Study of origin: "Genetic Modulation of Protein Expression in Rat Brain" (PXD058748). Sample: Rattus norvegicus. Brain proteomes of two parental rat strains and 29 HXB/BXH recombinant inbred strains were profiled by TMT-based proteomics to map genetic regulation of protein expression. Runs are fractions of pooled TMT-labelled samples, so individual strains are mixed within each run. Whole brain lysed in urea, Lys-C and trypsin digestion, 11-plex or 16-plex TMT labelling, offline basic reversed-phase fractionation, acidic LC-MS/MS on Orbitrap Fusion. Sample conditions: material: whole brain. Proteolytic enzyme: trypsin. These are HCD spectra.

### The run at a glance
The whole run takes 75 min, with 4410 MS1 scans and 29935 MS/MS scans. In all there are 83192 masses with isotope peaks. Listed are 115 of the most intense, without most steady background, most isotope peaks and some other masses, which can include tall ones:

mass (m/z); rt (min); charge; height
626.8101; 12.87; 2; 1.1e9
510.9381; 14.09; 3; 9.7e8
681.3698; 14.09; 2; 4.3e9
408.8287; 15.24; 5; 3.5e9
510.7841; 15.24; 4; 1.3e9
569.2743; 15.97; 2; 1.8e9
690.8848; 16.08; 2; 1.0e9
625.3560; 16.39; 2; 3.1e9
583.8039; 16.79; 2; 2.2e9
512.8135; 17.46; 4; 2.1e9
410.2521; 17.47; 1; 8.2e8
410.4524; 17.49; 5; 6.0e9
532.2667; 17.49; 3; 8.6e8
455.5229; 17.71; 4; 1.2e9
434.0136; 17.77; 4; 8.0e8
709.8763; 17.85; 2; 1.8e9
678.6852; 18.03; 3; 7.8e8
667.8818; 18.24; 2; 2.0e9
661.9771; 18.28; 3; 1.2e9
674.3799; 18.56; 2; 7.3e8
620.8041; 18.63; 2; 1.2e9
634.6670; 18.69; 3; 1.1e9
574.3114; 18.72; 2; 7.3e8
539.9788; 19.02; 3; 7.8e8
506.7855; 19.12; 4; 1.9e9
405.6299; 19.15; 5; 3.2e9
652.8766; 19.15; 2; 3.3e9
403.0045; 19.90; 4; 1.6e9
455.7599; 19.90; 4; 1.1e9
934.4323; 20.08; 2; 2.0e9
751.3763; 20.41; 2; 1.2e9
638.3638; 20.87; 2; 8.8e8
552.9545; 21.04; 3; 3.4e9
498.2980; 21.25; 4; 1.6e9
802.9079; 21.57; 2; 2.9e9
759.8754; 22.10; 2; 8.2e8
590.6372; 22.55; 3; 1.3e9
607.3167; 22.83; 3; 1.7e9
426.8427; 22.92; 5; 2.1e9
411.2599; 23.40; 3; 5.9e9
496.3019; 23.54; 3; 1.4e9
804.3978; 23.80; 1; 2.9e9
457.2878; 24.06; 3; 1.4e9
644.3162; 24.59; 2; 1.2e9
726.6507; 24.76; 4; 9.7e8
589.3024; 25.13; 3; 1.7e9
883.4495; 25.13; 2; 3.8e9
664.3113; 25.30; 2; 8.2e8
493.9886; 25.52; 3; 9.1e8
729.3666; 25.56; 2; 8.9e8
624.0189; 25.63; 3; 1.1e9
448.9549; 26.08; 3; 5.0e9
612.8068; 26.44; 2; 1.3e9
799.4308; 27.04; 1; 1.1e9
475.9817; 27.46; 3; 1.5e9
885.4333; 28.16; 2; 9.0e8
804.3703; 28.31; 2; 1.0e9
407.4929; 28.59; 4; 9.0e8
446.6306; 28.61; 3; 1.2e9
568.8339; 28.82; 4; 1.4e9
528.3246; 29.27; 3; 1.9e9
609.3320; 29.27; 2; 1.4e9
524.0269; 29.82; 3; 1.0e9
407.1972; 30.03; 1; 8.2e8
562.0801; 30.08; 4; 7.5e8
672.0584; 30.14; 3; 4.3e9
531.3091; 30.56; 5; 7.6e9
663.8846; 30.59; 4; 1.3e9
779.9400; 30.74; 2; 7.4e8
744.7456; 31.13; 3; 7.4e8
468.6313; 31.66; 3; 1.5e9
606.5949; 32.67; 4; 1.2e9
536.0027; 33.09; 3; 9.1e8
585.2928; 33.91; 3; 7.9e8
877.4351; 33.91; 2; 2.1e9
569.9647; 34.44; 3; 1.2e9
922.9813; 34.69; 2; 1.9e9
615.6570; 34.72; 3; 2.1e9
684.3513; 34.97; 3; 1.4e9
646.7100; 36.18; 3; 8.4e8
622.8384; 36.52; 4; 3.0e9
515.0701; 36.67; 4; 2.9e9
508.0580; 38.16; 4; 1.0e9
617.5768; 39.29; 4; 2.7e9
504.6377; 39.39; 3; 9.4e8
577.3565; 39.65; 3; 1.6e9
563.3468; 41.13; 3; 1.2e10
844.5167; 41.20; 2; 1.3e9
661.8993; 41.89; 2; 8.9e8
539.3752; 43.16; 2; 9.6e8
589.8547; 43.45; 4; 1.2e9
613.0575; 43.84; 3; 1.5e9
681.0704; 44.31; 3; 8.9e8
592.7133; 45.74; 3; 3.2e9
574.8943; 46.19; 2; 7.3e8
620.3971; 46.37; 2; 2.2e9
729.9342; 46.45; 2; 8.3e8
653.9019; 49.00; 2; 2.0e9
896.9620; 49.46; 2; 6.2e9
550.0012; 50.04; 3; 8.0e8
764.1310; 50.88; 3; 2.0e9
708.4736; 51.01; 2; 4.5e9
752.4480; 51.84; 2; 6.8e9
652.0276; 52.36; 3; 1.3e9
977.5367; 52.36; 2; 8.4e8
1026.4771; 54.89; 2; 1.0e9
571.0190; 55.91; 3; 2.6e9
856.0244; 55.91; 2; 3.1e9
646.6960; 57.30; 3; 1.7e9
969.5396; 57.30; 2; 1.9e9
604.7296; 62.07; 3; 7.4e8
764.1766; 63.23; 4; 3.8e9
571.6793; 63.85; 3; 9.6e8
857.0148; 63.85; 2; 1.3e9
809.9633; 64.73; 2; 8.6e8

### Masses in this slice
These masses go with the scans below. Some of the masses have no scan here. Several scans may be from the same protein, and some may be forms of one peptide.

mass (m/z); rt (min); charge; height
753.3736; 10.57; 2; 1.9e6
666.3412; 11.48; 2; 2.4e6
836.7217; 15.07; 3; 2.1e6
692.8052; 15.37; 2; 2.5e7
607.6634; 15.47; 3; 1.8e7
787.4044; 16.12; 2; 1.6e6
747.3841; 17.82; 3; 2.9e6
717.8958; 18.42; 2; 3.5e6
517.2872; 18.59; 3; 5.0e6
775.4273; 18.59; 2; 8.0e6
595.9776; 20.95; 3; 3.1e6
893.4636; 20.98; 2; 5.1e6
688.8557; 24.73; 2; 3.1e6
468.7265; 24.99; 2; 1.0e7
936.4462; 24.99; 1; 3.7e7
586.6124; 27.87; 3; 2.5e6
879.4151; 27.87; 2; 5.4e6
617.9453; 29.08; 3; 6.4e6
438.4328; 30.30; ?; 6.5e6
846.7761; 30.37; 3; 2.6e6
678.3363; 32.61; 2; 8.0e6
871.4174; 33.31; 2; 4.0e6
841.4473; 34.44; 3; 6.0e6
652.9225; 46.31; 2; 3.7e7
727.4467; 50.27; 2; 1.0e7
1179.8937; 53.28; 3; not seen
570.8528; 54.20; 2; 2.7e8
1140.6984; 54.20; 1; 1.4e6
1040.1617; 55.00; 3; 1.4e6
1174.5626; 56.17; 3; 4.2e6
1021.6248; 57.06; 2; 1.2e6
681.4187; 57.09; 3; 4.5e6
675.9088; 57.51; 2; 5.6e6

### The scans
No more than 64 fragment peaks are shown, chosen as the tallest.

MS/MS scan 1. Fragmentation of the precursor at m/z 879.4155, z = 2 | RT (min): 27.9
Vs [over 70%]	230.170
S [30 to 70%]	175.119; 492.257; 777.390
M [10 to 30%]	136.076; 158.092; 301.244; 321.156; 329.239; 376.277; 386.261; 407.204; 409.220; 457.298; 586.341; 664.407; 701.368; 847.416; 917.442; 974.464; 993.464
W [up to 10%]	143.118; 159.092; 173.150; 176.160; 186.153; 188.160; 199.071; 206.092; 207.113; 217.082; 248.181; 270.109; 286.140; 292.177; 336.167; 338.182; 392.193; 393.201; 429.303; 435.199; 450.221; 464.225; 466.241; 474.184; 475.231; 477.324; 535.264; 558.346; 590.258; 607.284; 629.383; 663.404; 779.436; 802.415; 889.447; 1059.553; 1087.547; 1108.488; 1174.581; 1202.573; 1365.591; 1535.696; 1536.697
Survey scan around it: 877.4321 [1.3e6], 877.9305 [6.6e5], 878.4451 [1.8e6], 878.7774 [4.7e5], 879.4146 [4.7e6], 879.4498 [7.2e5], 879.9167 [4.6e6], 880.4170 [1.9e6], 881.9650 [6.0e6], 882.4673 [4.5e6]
Ion assignments: 175.119 is y1, 338.182 is y2, 409.220 is y3, 329.239 is b1, 386.261 is b2, 457.298 is b3, 586.341 is b4, 701.368 is b5, 802.415 is b6, 917.442 is b7, 974.464 is b8, 1087.547 is b9, 1202.573 is b10, 158.092 is y1-NH3, 321.156 is y2-NH3, 392.193 is y3-NH3, 492.257 is y4-CH4SO, 607.284 is y5-CH4SO, 777.390 is y7-CH4SO, 993.464 is y9-CH4SO, 1108.488 is y10-CH4SO, 1365.591 is y13-CH4SO, 301.244 is a1, 429.303 is a3, 558.346 is a4, 889.447 is a7, 1059.553 is a9, 1174.581 is a10, 847.416 is prec-CH4SO++, 199.071 is internal DT-H2O, 217.082 is internal DT, 286.140 is internal DGI, 136.076 is Y immonium, 230.170 is whole tag
Putative peptide: [TMT6plex]-VGAEDTDGIDM[Oxidation]AYR (high)
Source protein: Alanine--tRNA ligase, cytoplasmic (Aars1, P50475)

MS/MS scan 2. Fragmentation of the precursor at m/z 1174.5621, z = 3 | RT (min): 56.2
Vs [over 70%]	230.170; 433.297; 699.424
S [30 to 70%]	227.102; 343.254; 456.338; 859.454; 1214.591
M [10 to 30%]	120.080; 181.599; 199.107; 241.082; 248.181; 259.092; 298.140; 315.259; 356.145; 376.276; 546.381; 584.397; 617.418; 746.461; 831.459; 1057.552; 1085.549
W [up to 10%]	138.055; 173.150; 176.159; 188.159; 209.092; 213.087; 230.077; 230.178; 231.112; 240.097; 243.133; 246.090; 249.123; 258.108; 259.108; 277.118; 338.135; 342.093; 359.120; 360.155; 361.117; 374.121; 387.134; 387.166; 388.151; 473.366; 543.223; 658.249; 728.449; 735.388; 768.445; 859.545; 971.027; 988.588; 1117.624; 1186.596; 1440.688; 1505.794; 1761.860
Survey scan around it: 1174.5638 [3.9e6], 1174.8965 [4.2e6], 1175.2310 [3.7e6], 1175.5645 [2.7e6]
Ion assignments: 376.276 is y1, 433.297 is y2, 546.381 is y3, 617.418 is y4, 746.461 is y5, 859.545 is y6, 988.588 is y7, 1117.624 is y8, 343.254 is b1, 456.338 is b2, 584.397 is b3, 699.424 is b4, 859.454 is b5, 1085.549 is b7, 1214.591 is b8, 1440.688 is b10, 728.449 is y5-H2O, 315.259 is a1, 831.459 is a5, 1057.552 is a7, 1186.596 is a8, 199.107 is internal PE-CO, 209.092 is internal PE-H2O, 227.102 is internal PE, 230.077 is internal ND, 240.097 is internal EQ-H2O, 241.082 is internal EE-H2O, 243.133 is internal EI, 246.090 is internal MN, 249.123 is internal FE-CO, 258.108 is internal EQ, 259.092 is internal EE, 259.108 is internal FE-H2O, 277.118 is internal FE, 298.140 is internal PEA, 338.135 is internal PEE-H2O, 356.145 is internal PEE, 359.120 is internal NDE, 361.117 is internal MND, 374.121 is internal DEE, 387.134 is internal C[Carbamidomethyl]PE, 543.223 is internal PEAMN, 658.249 is internal PEAMND, 120.080 is F immonium, 230.170 is whole tag
Putative peptide: [TMT6plex]-ILQDC[Carbamidomethyl]PEEPEAMNDEEQFEEIEAIGK[TMT6plex] (high)
Source protein: SEC14 domain and spectrin repeat-containing protein 1 (Sestd1, B5DFL9)

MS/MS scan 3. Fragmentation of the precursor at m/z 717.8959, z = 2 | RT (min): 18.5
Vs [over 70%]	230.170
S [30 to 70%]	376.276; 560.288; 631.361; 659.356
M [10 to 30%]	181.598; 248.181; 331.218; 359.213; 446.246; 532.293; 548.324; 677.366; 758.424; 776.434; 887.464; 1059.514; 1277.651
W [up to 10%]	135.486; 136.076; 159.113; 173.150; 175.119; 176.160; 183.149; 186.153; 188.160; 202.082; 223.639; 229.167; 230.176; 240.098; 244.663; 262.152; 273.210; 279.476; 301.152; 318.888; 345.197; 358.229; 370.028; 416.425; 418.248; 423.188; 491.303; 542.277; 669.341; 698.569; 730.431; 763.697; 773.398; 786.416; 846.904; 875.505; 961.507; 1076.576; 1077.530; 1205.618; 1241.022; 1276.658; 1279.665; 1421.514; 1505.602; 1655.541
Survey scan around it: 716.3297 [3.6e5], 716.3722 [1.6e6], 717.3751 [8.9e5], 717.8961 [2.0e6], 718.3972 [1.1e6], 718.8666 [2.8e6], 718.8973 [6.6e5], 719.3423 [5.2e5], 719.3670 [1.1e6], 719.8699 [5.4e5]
Ion assignments: 376.276 is y1, 491.303 is y2, 548.324 is y3, 677.366 is y4, 776.434 is y5, 875.505 is y6, 1076.576 is y8, 359.213 is b1, 446.246 is b2, 560.288 is b3, 659.356 is b4, 758.424 is b5, 887.464 is b6, 1059.514 is b8, 542.277 is b3-H2O, 331.218 is a1, 418.248 is a2, 532.293 is a3, 631.361 is a4, 730.431 is a5, 202.082 is internal SN, 301.152 is internal SNV, 230.170 is whole tag
Putative peptide: [TMT6plex]-ESNVVEGDK[TMT6plex] (high)
Source protein: Voltage-dependent N-type calcium channel subunit alpha-1B (Cacna1b, Q02294)

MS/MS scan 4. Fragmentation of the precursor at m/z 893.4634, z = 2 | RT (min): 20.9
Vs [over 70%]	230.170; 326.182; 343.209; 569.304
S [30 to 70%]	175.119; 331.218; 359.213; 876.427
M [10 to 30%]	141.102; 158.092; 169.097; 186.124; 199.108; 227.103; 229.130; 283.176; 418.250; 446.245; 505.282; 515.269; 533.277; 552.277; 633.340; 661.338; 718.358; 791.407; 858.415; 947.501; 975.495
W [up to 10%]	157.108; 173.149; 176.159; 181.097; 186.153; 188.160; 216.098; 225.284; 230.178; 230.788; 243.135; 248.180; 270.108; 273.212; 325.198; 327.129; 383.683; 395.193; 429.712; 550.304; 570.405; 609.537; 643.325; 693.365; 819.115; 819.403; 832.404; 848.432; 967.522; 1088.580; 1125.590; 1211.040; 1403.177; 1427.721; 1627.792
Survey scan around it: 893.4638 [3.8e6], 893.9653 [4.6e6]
Ion assignments: 175.119 is y1, 343.209 is y3, 569.304 is y5, 967.522 is y9, 1125.590 is y11, 1427.721 is y14, 359.213 is b1, 446.245 is b2, 533.277 is b3, 661.338 is b4, 718.358 is b5, 819.403 is b6, 876.427 is b7, 975.495 is b8, 1088.580 is b9, 157.108 is y1-H2O, 158.092 is y1-NH3, 229.130 is y2-NH3, 325.198 is y3-H2O, 326.182 is y3-NH3, 552.277 is y5-NH3, 515.269 is b3-H2O, 643.325 is b4-H2O, 858.415 is b7-H2O, 331.218 is a1, 418.250 is a2, 505.282 is a3, 633.340 is a4, 791.407 is a6, 848.432 is a7, 947.501 is a8, 141.102 is internal PA-CO, 169.097 is internal PA, 199.108 is internal EP-CO, 216.098 is internal SQ, 227.103 is internal EP, 243.135 is internal LE, 395.193 is internal PEPA, 230.170 is whole tag
Putative peptide: [TMT6plex]-ESSQGTGVLEPEPAR (high)
Source protein: RBR-type E3 ubiquitin transferase (Rnf31, E9PU29)

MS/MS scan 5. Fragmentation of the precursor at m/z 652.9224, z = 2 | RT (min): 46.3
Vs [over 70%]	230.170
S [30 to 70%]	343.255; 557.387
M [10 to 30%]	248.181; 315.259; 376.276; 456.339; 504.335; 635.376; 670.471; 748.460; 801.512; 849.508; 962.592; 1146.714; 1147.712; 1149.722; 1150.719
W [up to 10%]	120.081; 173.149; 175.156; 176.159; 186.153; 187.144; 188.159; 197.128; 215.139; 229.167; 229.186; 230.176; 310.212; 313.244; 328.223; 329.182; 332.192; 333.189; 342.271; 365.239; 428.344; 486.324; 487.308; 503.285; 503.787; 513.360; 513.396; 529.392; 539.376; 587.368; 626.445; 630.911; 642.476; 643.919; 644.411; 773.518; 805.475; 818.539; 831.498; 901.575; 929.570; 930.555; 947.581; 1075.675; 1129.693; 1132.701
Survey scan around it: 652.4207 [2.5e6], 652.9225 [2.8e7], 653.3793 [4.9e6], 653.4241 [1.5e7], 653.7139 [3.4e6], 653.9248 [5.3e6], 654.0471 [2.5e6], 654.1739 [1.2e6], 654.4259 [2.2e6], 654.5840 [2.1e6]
Ion assignments: 376.276 is y1, 504.335 is y2, 635.376 is y3, 748.460 is y4, 849.508 is y5, 962.592 is y6, 343.255 is b1, 456.339 is b2, 557.387 is b3, 670.471 is b4, 801.512 is b5, 929.570 is b6, 486.324 is y2-H2O, 487.308 is y2-NH3, 831.498 is y5-H2O, 539.376 is b3-H2O, 315.259 is a1, 428.344 is a2, 529.392 is a3, 642.476 is a4, 773.518 is a5, 901.575 is a6, 643.919 is prec-H2O++, 644.411 is prec-NH3++, 187.144 is internal LT-CO, 197.128 is internal LT-H2O, 215.139 is internal LT, 310.212 is internal LTL-H2O, 328.223 is internal LTL, 230.170 is whole tag
Putative peptide: [TMT6plex]-LLTLMQK[TMT6plex] (high)
Source protein: Uridine 5'-monophosphate synthase (Umps, A0ABK0M2N2)

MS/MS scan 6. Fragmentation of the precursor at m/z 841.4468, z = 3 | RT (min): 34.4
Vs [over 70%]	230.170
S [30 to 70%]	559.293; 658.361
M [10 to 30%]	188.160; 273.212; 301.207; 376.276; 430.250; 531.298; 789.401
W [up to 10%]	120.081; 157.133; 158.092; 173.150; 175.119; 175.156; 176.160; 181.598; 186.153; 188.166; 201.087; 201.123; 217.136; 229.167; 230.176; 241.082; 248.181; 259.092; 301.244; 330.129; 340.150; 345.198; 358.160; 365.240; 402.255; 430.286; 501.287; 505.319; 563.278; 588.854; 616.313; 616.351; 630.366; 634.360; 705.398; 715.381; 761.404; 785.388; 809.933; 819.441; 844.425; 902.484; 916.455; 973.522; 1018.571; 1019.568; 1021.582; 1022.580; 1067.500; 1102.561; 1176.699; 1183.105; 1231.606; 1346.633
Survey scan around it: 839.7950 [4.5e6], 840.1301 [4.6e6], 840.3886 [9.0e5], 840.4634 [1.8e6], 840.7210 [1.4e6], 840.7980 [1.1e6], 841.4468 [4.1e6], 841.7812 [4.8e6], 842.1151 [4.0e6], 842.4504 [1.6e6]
Ion assignments: 376.276 is y1, 505.319 is y2, 634.360 is y3, 705.398 is y4, 819.441 is y5, 1176.699 is y6, 588.854 is y6++, 301.207 is b1, 430.250 is b2, 559.293 is b3, 658.361 is b4, 789.401 is b5, 902.484 is b6, 973.522 is b7, 1102.561 is b8, 1231.606 is b9, 1346.633 is b10, 616.351 is y3-H2O, 273.212 is a1, 402.255 is a2, 531.298 is a3, 630.366 is a4, 761.404 is a5, 201.087 is internal AE, 241.082 is internal EE-H2O, 259.092 is internal EE, 330.129 is internal AEE, 340.150 is internal EEV-H2O, 358.160 is internal EEV, 230.170 is whole tag
Putative peptide: [TMT6plex]-AEEVMLAEEDK[TMT6plex]NAEEK[TMT6plex] (high)
Source protein: Voltage-dependent N-type calcium channel subunit alpha-1B (Cacna1b, Q02294)
Further peaks fit a co-eluting peptide: [TMT6plex]-VGDDVEFEVSSDR [z=2] - 175.119 is y1, 501.287 is b3, 563.278 is y5, 616.313 is b4, 715.381 is b5, 844.425 is b6, 1067.500 is y9

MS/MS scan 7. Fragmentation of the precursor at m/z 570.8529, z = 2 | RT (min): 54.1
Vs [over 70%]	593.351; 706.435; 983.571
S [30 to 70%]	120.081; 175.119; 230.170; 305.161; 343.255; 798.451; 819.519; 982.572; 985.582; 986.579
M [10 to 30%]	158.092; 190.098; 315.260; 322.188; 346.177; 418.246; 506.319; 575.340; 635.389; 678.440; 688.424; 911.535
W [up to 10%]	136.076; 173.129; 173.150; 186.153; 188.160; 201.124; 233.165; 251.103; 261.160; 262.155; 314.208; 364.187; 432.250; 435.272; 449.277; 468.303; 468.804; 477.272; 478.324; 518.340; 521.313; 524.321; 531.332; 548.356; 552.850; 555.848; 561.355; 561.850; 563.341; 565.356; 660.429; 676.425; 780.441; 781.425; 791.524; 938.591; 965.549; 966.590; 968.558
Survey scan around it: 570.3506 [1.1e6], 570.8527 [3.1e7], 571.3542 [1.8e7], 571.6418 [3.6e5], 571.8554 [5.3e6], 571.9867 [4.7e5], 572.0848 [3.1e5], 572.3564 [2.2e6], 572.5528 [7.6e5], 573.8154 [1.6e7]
Ion assignments: 175.119 is y1, 322.188 is y2, 435.272 is y3, 548.356 is y4, 635.389 is y5, 798.451 is y6, 343.255 is b1, 506.319 is b2, 593.351 is b3, 706.435 is b4, 819.519 is b5, 966.590 is b6, 158.092 is y1-NH3, 305.161 is y2-NH3, 418.246 is y3-NH3, 531.332 is y4-NH3, 780.441 is y6-H2O, 781.425 is y6-NH3, 575.340 is b3-H2O, 688.424 is b4-H2O, 315.260 is a1, 478.324 is a2, 565.356 is a3, 678.440 is a4, 791.524 is a5, 938.591 is a6, 561.850 is prec-H2O++, 173.129 is internal SL-CO, 201.124 is internal SL, 233.165 is internal LF-CO, 251.103 is internal YS, 261.160 is internal LF, 314.208 is internal SLL, 346.177 is internal YSL-H2O, 364.187 is internal YSL, 477.272 is internal YSLL, 120.081 is F immonium, 136.076 is Y immonium, 230.170 is whole tag
Putative peptide: [TMT6plex]-LYSLLFR (high)
Source protein: Complex III subunit 9 (Uqcr10, A0A9K3Y7E2)

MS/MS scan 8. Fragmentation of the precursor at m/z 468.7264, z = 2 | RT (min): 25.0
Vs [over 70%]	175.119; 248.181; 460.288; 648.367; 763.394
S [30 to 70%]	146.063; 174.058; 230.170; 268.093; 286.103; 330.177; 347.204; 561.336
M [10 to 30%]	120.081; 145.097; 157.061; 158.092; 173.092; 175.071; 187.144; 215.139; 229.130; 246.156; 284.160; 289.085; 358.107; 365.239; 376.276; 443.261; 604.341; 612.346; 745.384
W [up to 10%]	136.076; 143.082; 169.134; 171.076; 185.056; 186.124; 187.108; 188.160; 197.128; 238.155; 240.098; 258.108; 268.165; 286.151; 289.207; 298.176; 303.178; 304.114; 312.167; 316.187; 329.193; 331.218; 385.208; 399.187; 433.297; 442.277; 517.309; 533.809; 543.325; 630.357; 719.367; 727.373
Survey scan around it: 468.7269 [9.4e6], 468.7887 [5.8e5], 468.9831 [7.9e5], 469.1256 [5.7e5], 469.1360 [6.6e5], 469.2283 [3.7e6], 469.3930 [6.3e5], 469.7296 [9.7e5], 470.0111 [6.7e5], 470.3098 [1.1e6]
Ion assignments: 175.119 is y1, 246.156 is y2, 347.204 is y3, 460.288 is y4, 561.336 is y5, 648.367 is y6, 763.394 is y7, 174.058 is b1, 289.085 is b2, 158.092 is y1-NH3, 229.130 is y2-NH3, 329.193 is y3-H2O, 330.177 is y3-NH3, 442.277 is y4-H2O, 443.261 is y4-NH3, 543.325 is y5-H2O, 630.357 is y6-H2O, 745.384 is y7-H2O, 358.107 is b3-H2O, 146.063 is a1, 145.097 is internal TA-CO, 173.092 is internal TA, 187.144 is internal TL-CO, 197.128 is internal TL-H2O, 215.139 is internal TL, 286.103 is internal DST-H2O, 298.176 is internal TLT-H2O, 304.114 is internal DST, 316.187 is internal TLT
Putative peptide: [Acetyl]-MDSTLTAR (high)
Source protein: Alanine--tRNA ligase, cytoplasmic (Aars1, P50475)

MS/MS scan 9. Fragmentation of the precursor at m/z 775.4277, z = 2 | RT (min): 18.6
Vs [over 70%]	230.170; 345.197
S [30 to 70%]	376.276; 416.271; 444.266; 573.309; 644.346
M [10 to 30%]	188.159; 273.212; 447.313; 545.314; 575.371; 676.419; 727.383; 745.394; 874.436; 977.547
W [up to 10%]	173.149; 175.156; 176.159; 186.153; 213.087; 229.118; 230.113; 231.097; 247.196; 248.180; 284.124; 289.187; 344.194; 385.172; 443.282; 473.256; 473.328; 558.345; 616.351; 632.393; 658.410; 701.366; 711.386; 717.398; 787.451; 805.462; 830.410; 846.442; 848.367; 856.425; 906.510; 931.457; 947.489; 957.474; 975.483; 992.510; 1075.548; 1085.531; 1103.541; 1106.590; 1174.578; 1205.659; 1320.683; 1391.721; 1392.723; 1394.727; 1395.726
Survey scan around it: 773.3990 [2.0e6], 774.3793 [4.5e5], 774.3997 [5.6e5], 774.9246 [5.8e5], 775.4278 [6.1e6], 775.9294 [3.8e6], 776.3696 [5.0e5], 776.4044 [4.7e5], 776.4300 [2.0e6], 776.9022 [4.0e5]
Ion assignments: 376.276 is y1, 447.313 is y2, 575.371 is y3, 676.419 is y4, 805.462 is y5, 906.510 is y6, 977.547 is y7, 1106.590 is y8, 1205.659 is y9, 345.197 is b1, 444.266 is b2, 573.309 is b3, 644.346 is b4, 745.394 is b5, 874.436 is b6, 975.483 is b7, 1103.541 is b8, 1174.578 is b9, 558.345 is y3-NH3, 658.410 is y4-H2O, 787.451 is y5-H2O, 727.383 is b5-H2O, 856.425 is b6-H2O, 957.474 is b7-H2O, 1085.531 is b8-H2O, 416.271 is a2, 545.314 is a3, 616.351 is a4, 717.398 is a5, 846.442 is a6, 947.489 is a7, 1075.548 is a8, 213.087 is internal TE-H2O, 229.118 is internal VE, 230.113 is internal TQ, 231.097 is internal TE, 230.170 is whole tag
Putative peptide: [TMT6plex]-DVEATETQAK[TMT6plex] (high)
Source protein: Transforming growth factor, beta receptor associated protein 1 (Tgfbrap1, A0A0G2JV19)

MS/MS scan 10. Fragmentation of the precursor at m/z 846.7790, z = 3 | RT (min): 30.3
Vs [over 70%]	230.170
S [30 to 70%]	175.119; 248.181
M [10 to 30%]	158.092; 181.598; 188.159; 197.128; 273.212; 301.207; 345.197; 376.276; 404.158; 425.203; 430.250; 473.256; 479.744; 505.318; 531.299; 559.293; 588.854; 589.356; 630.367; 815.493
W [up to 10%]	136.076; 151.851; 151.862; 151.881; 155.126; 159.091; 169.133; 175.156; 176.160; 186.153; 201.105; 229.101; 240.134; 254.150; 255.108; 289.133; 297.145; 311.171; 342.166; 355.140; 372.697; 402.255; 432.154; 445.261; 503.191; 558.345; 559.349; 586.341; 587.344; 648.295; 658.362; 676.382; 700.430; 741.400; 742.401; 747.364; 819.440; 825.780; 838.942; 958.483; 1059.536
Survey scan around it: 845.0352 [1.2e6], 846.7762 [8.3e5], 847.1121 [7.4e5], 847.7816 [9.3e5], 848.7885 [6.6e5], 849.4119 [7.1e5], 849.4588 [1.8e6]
Against scan 6, this peptide measures about 16.00 Da heavier. Shared peaks include that scan's b1, b2, b3, b4, y1, y2, y5 and y6++.
Ion assignments: 376.276 is y1, 505.318 is y2, 819.440 is y5, 588.854 is y6++, 301.207 is b1, 430.250 is b2, 559.293 is b3, 658.362 is b4, 741.400 is b5-CH4SO, 273.212 is a1, 402.255 is a2, 531.299 is a3, 630.367 is a4, 230.170 is whole tag, 589.356 is y6++ 13C
Putative peptide: [TMT6plex]-AEEVM[Oxidation]LAEEDK[TMT6plex]NAEEK[TMT6plex] (high)
Source protein: Voltage-dependent N-type calcium channel subunit alpha-1B (Cacna1b, Q02294)

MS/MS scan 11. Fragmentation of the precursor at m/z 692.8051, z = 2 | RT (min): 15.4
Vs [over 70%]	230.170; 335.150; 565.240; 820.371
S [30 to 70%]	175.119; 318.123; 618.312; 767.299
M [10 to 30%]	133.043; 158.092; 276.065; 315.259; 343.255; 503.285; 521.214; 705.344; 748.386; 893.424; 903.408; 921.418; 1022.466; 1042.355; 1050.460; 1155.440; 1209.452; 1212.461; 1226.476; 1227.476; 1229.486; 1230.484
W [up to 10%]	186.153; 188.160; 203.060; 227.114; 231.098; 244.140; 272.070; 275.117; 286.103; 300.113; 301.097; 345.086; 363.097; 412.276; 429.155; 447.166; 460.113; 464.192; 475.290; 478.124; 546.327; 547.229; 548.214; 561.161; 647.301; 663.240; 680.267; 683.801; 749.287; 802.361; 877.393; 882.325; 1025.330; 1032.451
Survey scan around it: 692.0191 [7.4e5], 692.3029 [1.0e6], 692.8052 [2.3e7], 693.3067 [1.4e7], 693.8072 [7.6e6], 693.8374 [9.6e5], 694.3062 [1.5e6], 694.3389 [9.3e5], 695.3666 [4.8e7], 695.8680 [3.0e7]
Ion assignments: 175.119 is y1, 335.150 is y2, 464.192 is y3, 565.240 is y4, 680.267 is y5, 767.299 is y6, 882.325 is y7, 1042.355 is y8, 343.255 is b1, 503.285 is b2, 618.312 is b3, 705.344 is b4, 820.371 is b5, 921.418 is b6, 1050.460 is b7, 158.092 is y1-NH3, 318.123 is y2-NH3, 447.166 is y3-NH3, 547.229 is y4-H2O, 548.214 is y4-NH3, 663.240 is y5-NH3, 749.287 is y6-H2O, 1025.330 is y8-NH3, 802.361 is b5-H2O, 903.408 is b6-H2O, 1032.451 is b7-H2O, 315.259 is a1, 475.290 is a2, 893.424 is a6, 1022.466 is a7, 683.801 is prec-H2O++, 231.098 is internal TE, 276.065 is internal C[Carbamidomethyl]D, 345.086 is internal C[Carbamidomethyl]DS-H2O, 363.097 is internal C[Carbamidomethyl]DS, 478.124 is internal C[Carbamidomethyl]DSD, 133.043 is C(cam) immonium, 230.170 is whole tag
Putative peptide: [TMT6plex]-LC[Carbamidomethyl]DSDTEC[Carbamidomethyl]R (high)
Source protein: Voltage-dependent N-type calcium channel subunit alpha-1B (Cacna1b, Q02294)

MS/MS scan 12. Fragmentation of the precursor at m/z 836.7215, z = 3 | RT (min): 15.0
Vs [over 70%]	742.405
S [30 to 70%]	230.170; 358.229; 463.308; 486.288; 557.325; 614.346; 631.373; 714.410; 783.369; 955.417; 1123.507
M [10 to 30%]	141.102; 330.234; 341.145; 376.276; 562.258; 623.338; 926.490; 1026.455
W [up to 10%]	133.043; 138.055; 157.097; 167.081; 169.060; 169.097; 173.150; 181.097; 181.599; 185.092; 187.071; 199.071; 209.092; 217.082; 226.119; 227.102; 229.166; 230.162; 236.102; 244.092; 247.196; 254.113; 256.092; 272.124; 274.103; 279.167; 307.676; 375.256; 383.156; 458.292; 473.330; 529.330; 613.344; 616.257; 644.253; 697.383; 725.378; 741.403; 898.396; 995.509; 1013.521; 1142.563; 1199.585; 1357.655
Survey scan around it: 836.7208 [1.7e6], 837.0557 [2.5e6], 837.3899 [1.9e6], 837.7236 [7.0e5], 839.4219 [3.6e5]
Ion assignments: 376.276 is y1, 463.308 is y2, 623.338 is y3, 783.369 is y4, 898.396 is y5, 955.417 is y6, 1026.455 is y7, 1123.507 is y8, 562.258 is y8++, 358.229 is b1, 486.288 is b2, 557.325 is b3, 614.346 is b4, 742.405 is b5, 926.490 is b7, 1013.521 is b8, 1142.563 is b9, 1199.585 is b10, 725.378 is b5-NH3, 995.509 is b8-H2O, 330.234 is a1, 458.292 is a2, 529.330 is a3, 714.410 is a5, 141.102 is internal PA-CO, 157.097 is internal PS-CO, 167.081 is internal PS-H2O, 169.060 is internal EG-H2O, 169.097 is internal PA, 185.092 is internal PS, 187.071 is internal EG, 199.071 is internal SE-H2O, 209.092 is internal EP-H2O, 217.082 is internal SE, 226.119 is internal QP, 227.102 is internal EP, 244.092 is internal EGG, 254.113 is internal PSS-H2O, 256.092 is internal SEG-H2O, 272.124 is internal PSS, 274.103 is internal SEG, 341.145 is internal GGEP, 133.043 is C(cam) immonium, 230.170 is whole tag
Putative peptide: [TMT6plex]-QQAGQPSSEGGEPAGDC[Carbamidomethyl]C[Carbamidomethyl]SK[TMT6plex] (high)
Source protein: Protein phosphatase 1, regulatory subunit 3G (Ppp1r3g, A0ABK0LMU7)

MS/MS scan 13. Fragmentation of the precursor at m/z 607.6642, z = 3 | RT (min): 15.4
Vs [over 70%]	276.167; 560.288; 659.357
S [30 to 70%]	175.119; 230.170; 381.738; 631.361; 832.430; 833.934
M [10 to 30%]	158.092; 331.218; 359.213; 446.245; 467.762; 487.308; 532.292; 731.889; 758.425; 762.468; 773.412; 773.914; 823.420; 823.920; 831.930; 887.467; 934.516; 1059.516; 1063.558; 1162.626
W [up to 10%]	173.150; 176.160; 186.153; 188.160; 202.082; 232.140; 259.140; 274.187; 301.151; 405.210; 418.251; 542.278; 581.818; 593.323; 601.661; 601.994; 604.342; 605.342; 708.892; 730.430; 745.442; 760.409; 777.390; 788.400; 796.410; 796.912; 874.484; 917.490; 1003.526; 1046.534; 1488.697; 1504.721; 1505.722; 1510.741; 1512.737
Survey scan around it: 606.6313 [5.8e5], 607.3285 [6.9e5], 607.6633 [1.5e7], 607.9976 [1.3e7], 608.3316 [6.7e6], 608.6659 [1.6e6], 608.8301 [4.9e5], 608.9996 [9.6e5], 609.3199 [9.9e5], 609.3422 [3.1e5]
Compared with scan 3, the neutral mass is about 386.19 Da heavier. The peaks in common include scan 3's b1, b2, b3, b4, b5, b6 and b8. Shifted by that mass: that scan's y1 to 762.468 (y4 here), y3 to 934.516 (y6 here), y4 to 1063.558 (y7 here), y5 to 1162.626 (y8 here).
Ion assignments: 175.119 is y1, 276.167 is y2, 405.210 is y3, 762.468 is y4, 381.738 is y4++, 934.516 is y6, 467.762 is y6++, 1063.558 is y7, 1162.626 is y8, 581.818 is y8++, 731.889 is y11++, 359.213 is b1, 446.245 is b2, 560.288 is b3, 659.357 is b4, 758.425 is b5, 887.467 is b6, 1059.516 is b8, 708.892 is b9++, 773.412 is b10++, 158.092 is y1-NH3, 259.140 is y2-NH3, 745.442 is y4-NH3, 917.490 is y6-NH3, 1046.534 is y7-NH3, 542.278 is b3-H2O, 331.218 is a1, 418.251 is a2, 631.361 is a4, 730.430 is a5, 601.661 is prec-H2O+++, 601.994 is prec-NH3+++, 202.082 is internal SN, 301.151 is internal SNV, 487.308 is internal K[TMT6plex]E, 230.170 is whole tag, 773.914 is b10++ 13C
Putative peptide: [TMT6plex]-ESNVVEGDK[TMT6plex]ETR (high)
Source protein: Voltage-dependent N-type calcium channel subunit alpha-1B (Cacna1b, Q02294)

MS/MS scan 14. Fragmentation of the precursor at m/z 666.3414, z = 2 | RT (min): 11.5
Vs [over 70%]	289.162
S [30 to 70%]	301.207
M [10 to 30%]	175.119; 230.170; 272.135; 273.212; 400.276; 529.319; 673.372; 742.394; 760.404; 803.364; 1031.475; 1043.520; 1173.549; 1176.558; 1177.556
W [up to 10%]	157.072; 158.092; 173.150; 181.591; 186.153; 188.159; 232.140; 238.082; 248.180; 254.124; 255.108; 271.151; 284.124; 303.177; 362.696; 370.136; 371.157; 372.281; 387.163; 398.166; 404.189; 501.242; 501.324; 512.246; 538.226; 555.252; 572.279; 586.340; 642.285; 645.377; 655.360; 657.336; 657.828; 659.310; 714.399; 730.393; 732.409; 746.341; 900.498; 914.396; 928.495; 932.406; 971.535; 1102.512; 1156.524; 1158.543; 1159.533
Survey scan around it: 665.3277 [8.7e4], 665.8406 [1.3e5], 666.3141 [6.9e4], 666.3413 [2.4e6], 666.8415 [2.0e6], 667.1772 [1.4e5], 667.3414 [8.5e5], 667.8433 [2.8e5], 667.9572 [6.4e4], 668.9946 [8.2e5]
Ion assignments: 175.119 is y1, 289.162 is y2, 404.189 is y3, 572.279 is y5, 659.310 is y6, 746.341 is y7, 803.364 is y8, 932.406 is y9, 1031.475 is y10, 301.207 is b1, 400.276 is b2, 529.319 is b3, 586.340 is b4, 673.372 is b5, 760.404 is b6, 928.495 is b8, 1043.520 is b9, 158.092 is y1-NH3, 271.151 is y2-H2O, 272.135 is y2-NH3, 387.163 is y3-NH3, 555.252 is y5-NH3, 642.285 is y6-NH3, 914.396 is y9-H2O, 655.360 is b5-H2O, 742.394 is b6-H2O, 273.212 is a1, 372.281 is a2, 501.324 is a3, 645.377 is a5, 732.409 is a6, 900.498 is a8, 657.336 is prec-H2O++, 657.828 is prec-NH3++, 284.124 is internal PAD, 371.157 is internal SPAD, 398.166 is internal PADN, 230.170 is whole tag
Putative peptide: [TMT6plex]-AVEGSSPADNR (high)
Source protein: Phosphatidylinositol-3,5-bisphosphate 3-phosphatase MTMR6 (Mtmr6, A0A0G2JXT6)

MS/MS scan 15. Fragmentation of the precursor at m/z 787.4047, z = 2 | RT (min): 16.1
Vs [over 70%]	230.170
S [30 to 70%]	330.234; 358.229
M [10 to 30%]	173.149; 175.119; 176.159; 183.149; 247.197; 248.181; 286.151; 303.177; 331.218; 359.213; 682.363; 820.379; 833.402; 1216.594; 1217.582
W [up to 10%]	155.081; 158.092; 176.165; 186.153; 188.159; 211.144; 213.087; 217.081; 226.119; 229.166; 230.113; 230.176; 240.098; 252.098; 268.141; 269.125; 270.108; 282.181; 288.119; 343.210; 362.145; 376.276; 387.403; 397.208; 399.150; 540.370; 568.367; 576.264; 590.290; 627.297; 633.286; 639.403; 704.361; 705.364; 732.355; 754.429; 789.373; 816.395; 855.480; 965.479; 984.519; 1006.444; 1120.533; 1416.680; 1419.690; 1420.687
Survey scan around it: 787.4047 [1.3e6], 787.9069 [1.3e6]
Ion assignments: 175.119 is y1, 303.177 is y2, 590.290 is y5, 820.379 is y7, 1006.444 is y9, 358.229 is b1, 568.367 is b3, 639.403 is b4, 754.429 is b5, 855.480 is b6, 984.519 is b7, 158.092 is y1-NH3, 286.151 is y2-NH3, 330.234 is a1, 540.370 is a3, 270.108 is internal ADT-H2O, 282.181 is internal PIA, 288.119 is internal ADT, 397.208 is internal PIAD, 627.297 is internal PIADTE, 230.170 is whole tag
Putative peptide: [TMT6plex]-QPIADTEASEQR (high)
Source protein: Nucleoporin NUP188 (Nup188, F1LRC6)

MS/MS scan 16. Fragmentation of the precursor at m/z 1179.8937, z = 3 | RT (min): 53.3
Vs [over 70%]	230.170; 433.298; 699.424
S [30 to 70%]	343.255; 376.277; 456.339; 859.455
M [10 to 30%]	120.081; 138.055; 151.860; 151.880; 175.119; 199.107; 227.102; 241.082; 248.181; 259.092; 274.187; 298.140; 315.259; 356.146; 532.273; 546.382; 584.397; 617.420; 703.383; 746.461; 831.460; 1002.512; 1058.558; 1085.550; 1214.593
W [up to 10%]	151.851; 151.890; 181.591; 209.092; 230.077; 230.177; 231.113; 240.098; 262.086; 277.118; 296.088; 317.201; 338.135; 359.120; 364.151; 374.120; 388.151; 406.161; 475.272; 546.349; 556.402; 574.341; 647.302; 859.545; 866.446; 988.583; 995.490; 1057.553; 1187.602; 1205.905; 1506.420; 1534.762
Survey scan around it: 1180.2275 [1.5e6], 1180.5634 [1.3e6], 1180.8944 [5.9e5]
Compared with scan 2, this peptide measures about 15.99 Da heavier. Shared peaks include scan 2's b8, y1, y2, y3, y4, y5, y6 and y7.
Ion assignments: 376.277 is y1, 433.298 is y2, 546.382 is y3, 617.420 is y4, 746.461 is y5, 859.545 is y6, 988.583 is y7, 343.255 is b1, 456.339 is b2, 584.397 is b3, 699.424 is b4, 859.455 is b5, 1085.550 is b7, 1214.593 is b8, 315.259 is a1, 556.402 is a3, 831.460 is a5, 1057.553 is a7, 199.107 is internal PE-CO, 209.092 is internal PE-H2O, 227.102 is internal PE, 230.077 is internal ND, 241.082 is internal EE-H2O, 259.092 is internal EE, 262.086 is internal M[Oxidation]N, 277.118 is internal FE, 298.140 is internal PEA, 338.135 is internal PEE-H2O, 356.146 is internal PEE, 359.120 is internal NDE, 374.120 is internal DEE, 388.151 is internal FEE-H2O, 406.161 is internal FEE, 120.081 is F immonium, 230.170 is whole tag, 1058.558 is a7 13C
Putative peptide: [TMT6plex]-ILQDC[Carbamidomethyl]PEEPEAM[Oxidation]NDEEQFEEIEAIGK[TMT6plex] (high)
Source protein: SEC14 domain and spectrin repeat-containing protein 1 (Sestd1, B5DFL9)

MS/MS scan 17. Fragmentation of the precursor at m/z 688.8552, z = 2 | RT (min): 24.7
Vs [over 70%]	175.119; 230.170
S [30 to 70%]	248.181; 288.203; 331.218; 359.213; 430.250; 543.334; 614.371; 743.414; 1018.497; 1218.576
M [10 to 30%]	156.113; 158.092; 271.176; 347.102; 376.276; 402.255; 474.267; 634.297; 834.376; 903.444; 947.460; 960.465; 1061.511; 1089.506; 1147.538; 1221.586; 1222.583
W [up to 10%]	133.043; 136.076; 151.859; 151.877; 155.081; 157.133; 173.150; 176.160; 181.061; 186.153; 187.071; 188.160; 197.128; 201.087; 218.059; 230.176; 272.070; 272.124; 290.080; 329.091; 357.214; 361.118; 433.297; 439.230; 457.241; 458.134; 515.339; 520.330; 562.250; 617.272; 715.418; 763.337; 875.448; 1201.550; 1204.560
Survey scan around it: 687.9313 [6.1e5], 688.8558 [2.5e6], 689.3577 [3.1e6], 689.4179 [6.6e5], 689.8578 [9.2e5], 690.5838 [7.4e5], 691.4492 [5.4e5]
Ion assignments: 175.119 is y1, 288.203 is y2, 474.267 is y4, 634.297 is y5, 763.337 is y6, 834.376 is y7, 947.460 is y8, 1018.497 is y9, 359.213 is b1, 430.250 is b2, 543.334 is b3, 614.371 is b4, 743.414 is b5, 903.444 is b6, 960.465 is b7, 1089.506 is b8, 158.092 is y1-NH3, 271.176 is y2-NH3, 457.241 is y4-NH3, 617.272 is y5-NH3, 331.218 is a1, 402.255 is a2, 515.339 is a3, 715.418 is a5, 875.448 is a6, 1061.511 is a8, 187.071 is internal GE, 201.087 is internal AE, 218.059 is internal C[Carbamidomethyl]G, 272.070 is internal EC[Carbamidomethyl]-H2O, 290.080 is internal EC[Carbamidomethyl], 329.091 is internal EC[Carbamidomethyl]G-H2O, 347.102 is internal EC[Carbamidomethyl]G, 361.118 is internal AEC[Carbamidomethyl], 133.043 is C(cam) immonium, 230.170 is whole tag
Putative peptide: [TMT6plex]-EALAEC[Carbamidomethyl]GELR (high)
Source protein: Aftiphilin (Aftph, A0A8I5ZX25)

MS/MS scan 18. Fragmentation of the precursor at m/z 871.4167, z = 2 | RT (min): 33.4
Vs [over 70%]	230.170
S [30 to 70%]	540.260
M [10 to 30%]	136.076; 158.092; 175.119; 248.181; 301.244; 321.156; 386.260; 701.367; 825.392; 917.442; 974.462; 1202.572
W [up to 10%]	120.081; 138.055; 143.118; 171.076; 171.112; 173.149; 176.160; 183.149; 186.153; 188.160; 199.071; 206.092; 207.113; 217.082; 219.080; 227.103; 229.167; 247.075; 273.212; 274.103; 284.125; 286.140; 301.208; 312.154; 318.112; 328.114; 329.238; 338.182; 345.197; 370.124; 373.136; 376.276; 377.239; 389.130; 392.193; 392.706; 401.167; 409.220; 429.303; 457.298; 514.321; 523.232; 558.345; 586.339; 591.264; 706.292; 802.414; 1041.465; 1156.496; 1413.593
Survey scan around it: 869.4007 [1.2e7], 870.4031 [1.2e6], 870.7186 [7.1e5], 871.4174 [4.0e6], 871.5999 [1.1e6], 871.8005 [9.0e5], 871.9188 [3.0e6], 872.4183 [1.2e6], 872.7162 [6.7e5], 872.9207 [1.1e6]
Compared with scan 1, this peptide measures about 16.00 Da lighter. The peaks in common include scan 1's b5, b6, b7, b8, b10, y1, y2 and y3.
Ion assignments: 175.119 is y1, 338.182 is y2, 409.220 is y3, 540.260 is y4, 825.392 is y7, 1041.465 is y9, 1156.496 is y10, 1413.593 is y13, 329.238 is b1, 386.260 is b2, 457.298 is b3, 586.339 is b4, 701.367 is b5, 802.414 is b6, 917.442 is b7, 974.462 is b8, 1202.572 is b10, 158.092 is y1-NH3, 321.156 is y2-NH3, 392.193 is y3-NH3, 523.232 is y4-NH3, 301.244 is a1, 429.303 is a3, 558.345 is a4, 143.118 is internal GI-CO, 171.112 is internal GI, 199.071 is internal DT-H2O, 217.082 is internal DT, 219.080 is internal DM-CO, 247.075 is internal DM, 274.103 is internal TDG, 286.140 is internal DGI, 318.112 is internal DMA, 373.136 is internal GAED, 389.130 is internal DTDG, 401.167 is internal DGID, 136.076 is Y immonium, 230.170 is whole tag
Putative peptide: [TMT6plex]-VGAEDTDGIDMAYR (high)
Source protein: Alanine--tRNA ligase, cytoplasmic (Aars1, P50475)

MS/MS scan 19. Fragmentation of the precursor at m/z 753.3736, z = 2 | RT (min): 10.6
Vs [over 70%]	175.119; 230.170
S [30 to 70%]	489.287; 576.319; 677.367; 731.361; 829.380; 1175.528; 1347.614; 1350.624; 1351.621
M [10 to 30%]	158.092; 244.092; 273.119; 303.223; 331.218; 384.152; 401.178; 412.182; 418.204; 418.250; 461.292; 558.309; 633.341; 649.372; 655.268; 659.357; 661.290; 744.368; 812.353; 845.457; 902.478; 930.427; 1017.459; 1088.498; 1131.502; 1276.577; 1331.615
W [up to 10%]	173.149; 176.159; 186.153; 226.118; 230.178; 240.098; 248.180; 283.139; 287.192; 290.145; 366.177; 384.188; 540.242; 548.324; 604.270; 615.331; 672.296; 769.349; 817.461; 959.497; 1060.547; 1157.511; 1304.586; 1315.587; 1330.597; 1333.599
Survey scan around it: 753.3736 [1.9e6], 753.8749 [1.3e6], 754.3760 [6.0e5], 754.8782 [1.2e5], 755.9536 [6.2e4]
Ion assignments: 175.119 is y1, 290.145 is y2, 418.204 is y3, 604.270 is y5, 661.290 is y6, 829.380 is y8, 930.427 is y9, 1017.459 is y10, 1088.498 is y11, 1175.528 is y12, 331.218 is b1, 418.250 is b2, 489.287 is b3, 576.319 is b4, 677.367 is b5, 845.457 is b7, 902.478 is b8, 959.497 is b9, 1331.615 is b12, 158.092 is y1-NH3, 273.119 is y2-NH3, 401.178 is y3-NH3, 812.353 is y8-NH3, 1157.511 is y12-H2O, 558.309 is b4-H2O, 659.357 is b5-H2O, 303.223 is a1, 461.292 is a3, 548.324 is a4, 649.372 is a5, 817.461 is a7, 744.368 is prec-H2O++, 226.118 is internal PAG, 244.092 is internal QD, 283.139 is internal PAGG, 412.182 is internal PAGGE, 540.242 is internal PAGGEQ, 230.170 is whole tag
Putative peptide: [TMT6plex]-TSASTPAGGEQDR (high)
Source protein: Voltage-dependent N-type calcium channel subunit alpha-1B (Cacna1b, Q02294)

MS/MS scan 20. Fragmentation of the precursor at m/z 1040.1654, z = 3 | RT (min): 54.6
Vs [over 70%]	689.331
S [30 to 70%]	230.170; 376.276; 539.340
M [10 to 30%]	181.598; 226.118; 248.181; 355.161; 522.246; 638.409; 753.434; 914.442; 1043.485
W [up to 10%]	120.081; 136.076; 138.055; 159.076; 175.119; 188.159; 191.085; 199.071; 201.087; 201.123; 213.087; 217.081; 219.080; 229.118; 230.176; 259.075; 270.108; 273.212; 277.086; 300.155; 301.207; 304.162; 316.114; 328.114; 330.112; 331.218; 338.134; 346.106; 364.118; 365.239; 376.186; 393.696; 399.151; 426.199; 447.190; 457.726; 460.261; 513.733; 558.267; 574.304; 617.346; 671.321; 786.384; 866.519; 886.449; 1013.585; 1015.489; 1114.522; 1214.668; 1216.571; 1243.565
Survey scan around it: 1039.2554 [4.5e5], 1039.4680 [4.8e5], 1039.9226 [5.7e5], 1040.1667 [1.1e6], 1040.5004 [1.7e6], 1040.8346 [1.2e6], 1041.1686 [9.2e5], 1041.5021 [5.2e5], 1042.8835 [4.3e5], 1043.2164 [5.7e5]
Ion assignments: 376.276 is y1, 539.340 is y2, 638.409 is y3, 753.434 is y4, 866.519 is y5, 1013.585 is y6, 331.218 is b1, 460.261 is b2, 574.304 is b3, 689.331 is b4, 786.384 is b5, 914.442 is b6, 1043.485 is b7, 1114.522 is b8, 1243.565 is b9, 671.321 is b4-H2O, 886.449 is a6, 1015.489 is a7, 191.085 is internal M[Oxidation]A-CO, 199.071 is internal ES-H2O, 201.087 is internal EA, 201.123 is internal LD-CO, 213.087 is internal DP, 217.081 is internal ES, 219.080 is internal M[Oxidation]A, 226.118 is internal PQ, 229.118 is internal LD, 259.075 is internal EM[Oxidation]-H2O, 277.086 is internal EM[Oxidation], 300.155 is internal ALD, 316.114 is internal DAE, 346.106 is internal SEM[Oxidation]-H2O, 355.161 is internal PQE, 364.118 is internal SEM[Oxidation], 376.186 is internal FLD, 426.199 is internal PQEA, 447.190 is internal M[Oxidation]ALD, 120.081 is F immonium, 136.076 is Y immonium, 230.170 is whole tag
Putative peptide: [TMT6plex]-TENDPQEAESEM[Oxidation]ALDAEFLDVYK[TMT6plex] (high)
Source protein: Rab-like protein 6 (Rabl6, A6JT87)

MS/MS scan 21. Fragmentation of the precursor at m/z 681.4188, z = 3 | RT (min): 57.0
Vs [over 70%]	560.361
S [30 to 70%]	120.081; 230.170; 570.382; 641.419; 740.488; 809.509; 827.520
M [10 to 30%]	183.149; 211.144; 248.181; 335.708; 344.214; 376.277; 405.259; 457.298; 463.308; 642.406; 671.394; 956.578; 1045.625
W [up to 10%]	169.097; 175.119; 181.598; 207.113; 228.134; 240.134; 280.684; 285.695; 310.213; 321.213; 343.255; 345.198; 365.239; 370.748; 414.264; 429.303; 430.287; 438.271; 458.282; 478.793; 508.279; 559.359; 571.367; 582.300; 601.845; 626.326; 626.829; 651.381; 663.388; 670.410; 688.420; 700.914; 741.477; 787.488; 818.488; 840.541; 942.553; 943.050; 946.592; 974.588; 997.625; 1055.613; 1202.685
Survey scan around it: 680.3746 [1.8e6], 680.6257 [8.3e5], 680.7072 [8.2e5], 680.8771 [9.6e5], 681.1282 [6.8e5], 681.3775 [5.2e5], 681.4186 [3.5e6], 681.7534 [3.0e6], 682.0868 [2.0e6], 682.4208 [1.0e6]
Ion assignments: 376.277 is y1, 463.308 is y2, 560.361 is y3, 280.684 is y3++, 688.420 is y4, 787.488 is y5, 997.625 is y7, 344.214 is b1, 457.298 is b2, 570.382 is b3, 641.419 is b4, 740.488 is b5, 827.520 is b6, 974.588 is b7, 1045.625 is b8, 670.410 is y4-H2O, 671.394 is y4-NH3, 335.708 is y4-H2O++, 809.509 is b6-H2O, 956.578 is b7-H2O, 429.303 is a2, 946.592 is a7, 169.097 is internal AP, 183.149 is internal PL-CO, 211.144 is internal PL, 228.134 is internal VQ, 310.213 is internal PLV, 438.271 is internal PLVQ, 120.081 is F immonium, 230.170 is whole tag
Putative peptide: [TMT6plex]-NILAVSFAPLVQPSK[TMT6plex] (high)
Source protein: Protein-L-isoaspartate O-methyltransferase domain-containing protein 1 (Pcmtd1, A0A8I5YBY9)

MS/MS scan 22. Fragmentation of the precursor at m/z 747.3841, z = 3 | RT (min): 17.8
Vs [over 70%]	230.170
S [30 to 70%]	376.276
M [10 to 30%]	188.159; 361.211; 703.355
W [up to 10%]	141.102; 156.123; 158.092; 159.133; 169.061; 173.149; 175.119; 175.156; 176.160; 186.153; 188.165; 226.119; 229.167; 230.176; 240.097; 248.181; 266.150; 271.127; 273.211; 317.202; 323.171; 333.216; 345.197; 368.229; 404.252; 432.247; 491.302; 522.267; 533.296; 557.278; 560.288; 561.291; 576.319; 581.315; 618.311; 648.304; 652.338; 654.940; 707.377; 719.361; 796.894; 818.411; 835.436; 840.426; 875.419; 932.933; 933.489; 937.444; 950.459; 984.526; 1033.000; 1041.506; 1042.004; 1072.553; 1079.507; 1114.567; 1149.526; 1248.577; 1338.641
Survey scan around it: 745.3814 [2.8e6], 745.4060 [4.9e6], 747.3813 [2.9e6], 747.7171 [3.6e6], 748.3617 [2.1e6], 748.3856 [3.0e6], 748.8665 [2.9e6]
Ion assignments: 376.276 is y1, 491.302 is y2, 707.377 is y4, 835.436 is y5, 950.459 is y6, 1079.507 is y7, 840.426 is y11++, 361.211 is b1, 432.247 is b2, 561.291 is b3, 618.311 is b4, 581.315 is b7++, 703.355 is b9++, 875.419 is b12++, 932.933 is b13++, 818.411 is y5-NH3, 333.216 is a1, 404.252 is a2, 533.296 is a3, 230.170 is whole tag
Putative peptide: [TMT6plex]-MAEGEGK[TMT6plex]EDQSEDK[TMT6plex] (high)
Source protein: Transforming growth factor beta-1-induced transcript 1 protein (Tgfb1i1, Q99PD6)

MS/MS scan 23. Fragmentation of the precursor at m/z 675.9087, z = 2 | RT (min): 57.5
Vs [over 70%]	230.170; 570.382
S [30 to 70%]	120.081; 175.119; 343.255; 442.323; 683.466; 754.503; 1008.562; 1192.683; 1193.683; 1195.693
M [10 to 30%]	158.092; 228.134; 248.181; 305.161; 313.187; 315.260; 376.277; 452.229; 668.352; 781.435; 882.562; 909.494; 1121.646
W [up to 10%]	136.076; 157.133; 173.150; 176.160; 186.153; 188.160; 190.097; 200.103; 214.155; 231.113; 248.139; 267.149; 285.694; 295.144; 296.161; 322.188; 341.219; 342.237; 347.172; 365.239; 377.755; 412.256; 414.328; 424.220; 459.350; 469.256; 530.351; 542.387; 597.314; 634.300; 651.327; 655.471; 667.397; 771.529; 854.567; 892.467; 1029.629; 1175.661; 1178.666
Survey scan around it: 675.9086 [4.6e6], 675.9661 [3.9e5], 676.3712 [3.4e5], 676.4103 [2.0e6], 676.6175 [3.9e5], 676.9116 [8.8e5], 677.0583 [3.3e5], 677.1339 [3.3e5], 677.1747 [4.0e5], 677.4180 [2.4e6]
Ion assignments: 175.119 is y1, 322.188 is y2, 469.256 is y3, 597.314 is y4, 668.352 is y5, 781.435 is y6, 909.494 is y7, 1008.562 is y8, 343.255 is b1, 442.323 is b2, 570.382 is b3, 683.466 is b4, 754.503 is b5, 882.562 is b6, 1029.629 is b7, 158.092 is y1-NH3, 305.161 is y2-NH3, 452.229 is y3-NH3, 651.327 is y5-NH3, 892.467 is y7-NH3, 315.260 is a1, 414.328 is a2, 542.387 is a3, 655.471 is a4, 854.567 is a6, 667.397 is prec-NH3++, 200.103 is internal AQ, 228.134 is internal VQ, 267.149 is internal FF-CO, 295.144 is internal FF, 313.187 is internal QIA, 341.219 is internal VQI, 347.172 is internal AQF, 412.256 is internal VQIA, 120.081 is F immonium, 230.170 is whole tag
Putative peptide: [TMT6plex]-LVQIAQFFR (high)
Source protein: Cytosolic endo-beta-N-acetylglucosaminidase (Engase, A6HL61)

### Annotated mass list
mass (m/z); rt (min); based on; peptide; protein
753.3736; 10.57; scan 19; [TMT6plex]-TSASTPAGGEQDR; Cacna1b
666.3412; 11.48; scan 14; [TMT6plex]-AVEGSSPADNR; Mtmr6
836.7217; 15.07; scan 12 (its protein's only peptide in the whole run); [TMT6plex]-QQAGQPSSEGGEPAGDC[Carbamidomethyl]C[Carbamidomethyl]SK[TMT6plex]; Ppp1r3g (rests on one peptide)
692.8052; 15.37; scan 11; [TMT6plex]-LC[Carbamidomethyl]DSDTEC[Carbamidomethyl]R; Cacna1b
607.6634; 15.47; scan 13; [TMT6plex]-ESNVVEGDK[TMT6plex]ETR; Cacna1b
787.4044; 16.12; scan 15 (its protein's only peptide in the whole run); [TMT6plex]-QPIADTEASEQR; Nup188 (rests on one peptide)
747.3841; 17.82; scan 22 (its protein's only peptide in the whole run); [TMT6plex]-MAEGEGK[TMT6plex]EDQSEDK[TMT6plex]; Tgfb1i1 (rests on one peptide)
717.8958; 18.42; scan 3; [TMT6plex]-ESNVVEGDK[TMT6plex]; Cacna1b
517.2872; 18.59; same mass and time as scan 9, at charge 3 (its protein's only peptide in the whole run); [TMT6plex]-DVEATETQAK[TMT6plex]; Tgfbrap1 (rests on one peptide)
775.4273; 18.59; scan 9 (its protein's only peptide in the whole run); [TMT6plex]-DVEATETQAK[TMT6plex]; Tgfbrap1 (rests on one peptide)
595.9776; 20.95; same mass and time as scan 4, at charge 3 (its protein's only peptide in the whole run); [TMT6plex]-ESSQGTGVLEPEPAR; Rnf31 (rests on one peptide)
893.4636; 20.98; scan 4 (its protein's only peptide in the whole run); [TMT6plex]-ESSQGTGVLEPEPAR; Rnf31 (rests on one peptide)
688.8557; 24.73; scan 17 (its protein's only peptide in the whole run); [TMT6plex]-EALAEC[Carbamidomethyl]GELR; Aftph (rests on one peptide)
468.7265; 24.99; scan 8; [Acetyl]-MDSTLTAR; Aars1
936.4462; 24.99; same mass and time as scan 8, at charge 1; [Acetyl]-MDSTLTAR; Aars1
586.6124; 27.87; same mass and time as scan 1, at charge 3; [TMT6plex]-VGAEDTDGIDM[Oxidation]AYR; Aars1
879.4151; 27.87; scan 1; [TMT6plex]-VGAEDTDGIDM[Oxidation]AYR; Aars1
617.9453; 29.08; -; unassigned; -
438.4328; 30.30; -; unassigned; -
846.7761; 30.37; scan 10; [TMT6plex]-AEEVM[Oxidation]LAEEDK[TMT6plex]NAEEK[TMT6plex]; Cacna1b
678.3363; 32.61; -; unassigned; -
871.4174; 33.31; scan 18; [TMT6plex]-VGAEDTDGIDMAYR; Aars1
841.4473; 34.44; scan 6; [TMT6plex]-AEEVMLAEEDK[TMT6plex]NAEEK[TMT6plex]; Cacna1b
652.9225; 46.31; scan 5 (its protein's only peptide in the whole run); [TMT6plex]-LLTLMQK[TMT6plex]; Umps (rests on one peptide)
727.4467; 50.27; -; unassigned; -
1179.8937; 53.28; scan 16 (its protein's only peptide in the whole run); [TMT6plex]-ILQDC[Carbamidomethyl]PEEPEAM[Oxidation]NDEEQFEEIEAIGK[TMT6plex]; Sestd1 (rests on one peptide)
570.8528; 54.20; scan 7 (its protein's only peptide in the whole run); [TMT6plex]-LYSLLFR; Uqcr10 (rests on one peptide)
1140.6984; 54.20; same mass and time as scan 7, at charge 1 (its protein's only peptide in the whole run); [TMT6plex]-LYSLLFR; Uqcr10 (rests on one peptide)
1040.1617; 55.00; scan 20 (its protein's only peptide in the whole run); [TMT6plex]-TENDPQEAESEM[Oxidation]ALDAEFLDVYK[TMT6plex]; Rabl6 (rests on one peptide)
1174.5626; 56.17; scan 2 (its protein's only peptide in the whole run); [TMT6plex]-ILQDC[Carbamidomethyl]PEEPEAMNDEEQFEEIEAIGK[TMT6plex]; Sestd1 (rests on one peptide)
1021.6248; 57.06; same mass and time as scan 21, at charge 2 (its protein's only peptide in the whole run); [TMT6plex]-NILAVSFAPLVQPSK[TMT6plex]; Pcmtd1 (rests on one peptide)
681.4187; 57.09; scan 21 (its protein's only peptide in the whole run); [TMT6plex]-NILAVSFAPLVQPSK[TMT6plex]; Pcmtd1 (rests on one peptide)
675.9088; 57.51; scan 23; [TMT6plex]-LVQIAQFFR; Engase

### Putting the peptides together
- Scans 1, 8 and 18: 2 peptides of Alanine--tRNA ligase, cytoplasmic (Aars1, P50475). These scans cover residues 1-8 and 283-296 of its 968 residues.
- Scans 3, 6, 10, 11, 13 and 19: 5 peptides of Voltage-dependent N-type calcium channel subunit alpha-1B (Cacna1b, Q02294). These scans cover residues 276-284, 395-410, 861-873 and 1005-1016 of its 2336 residues.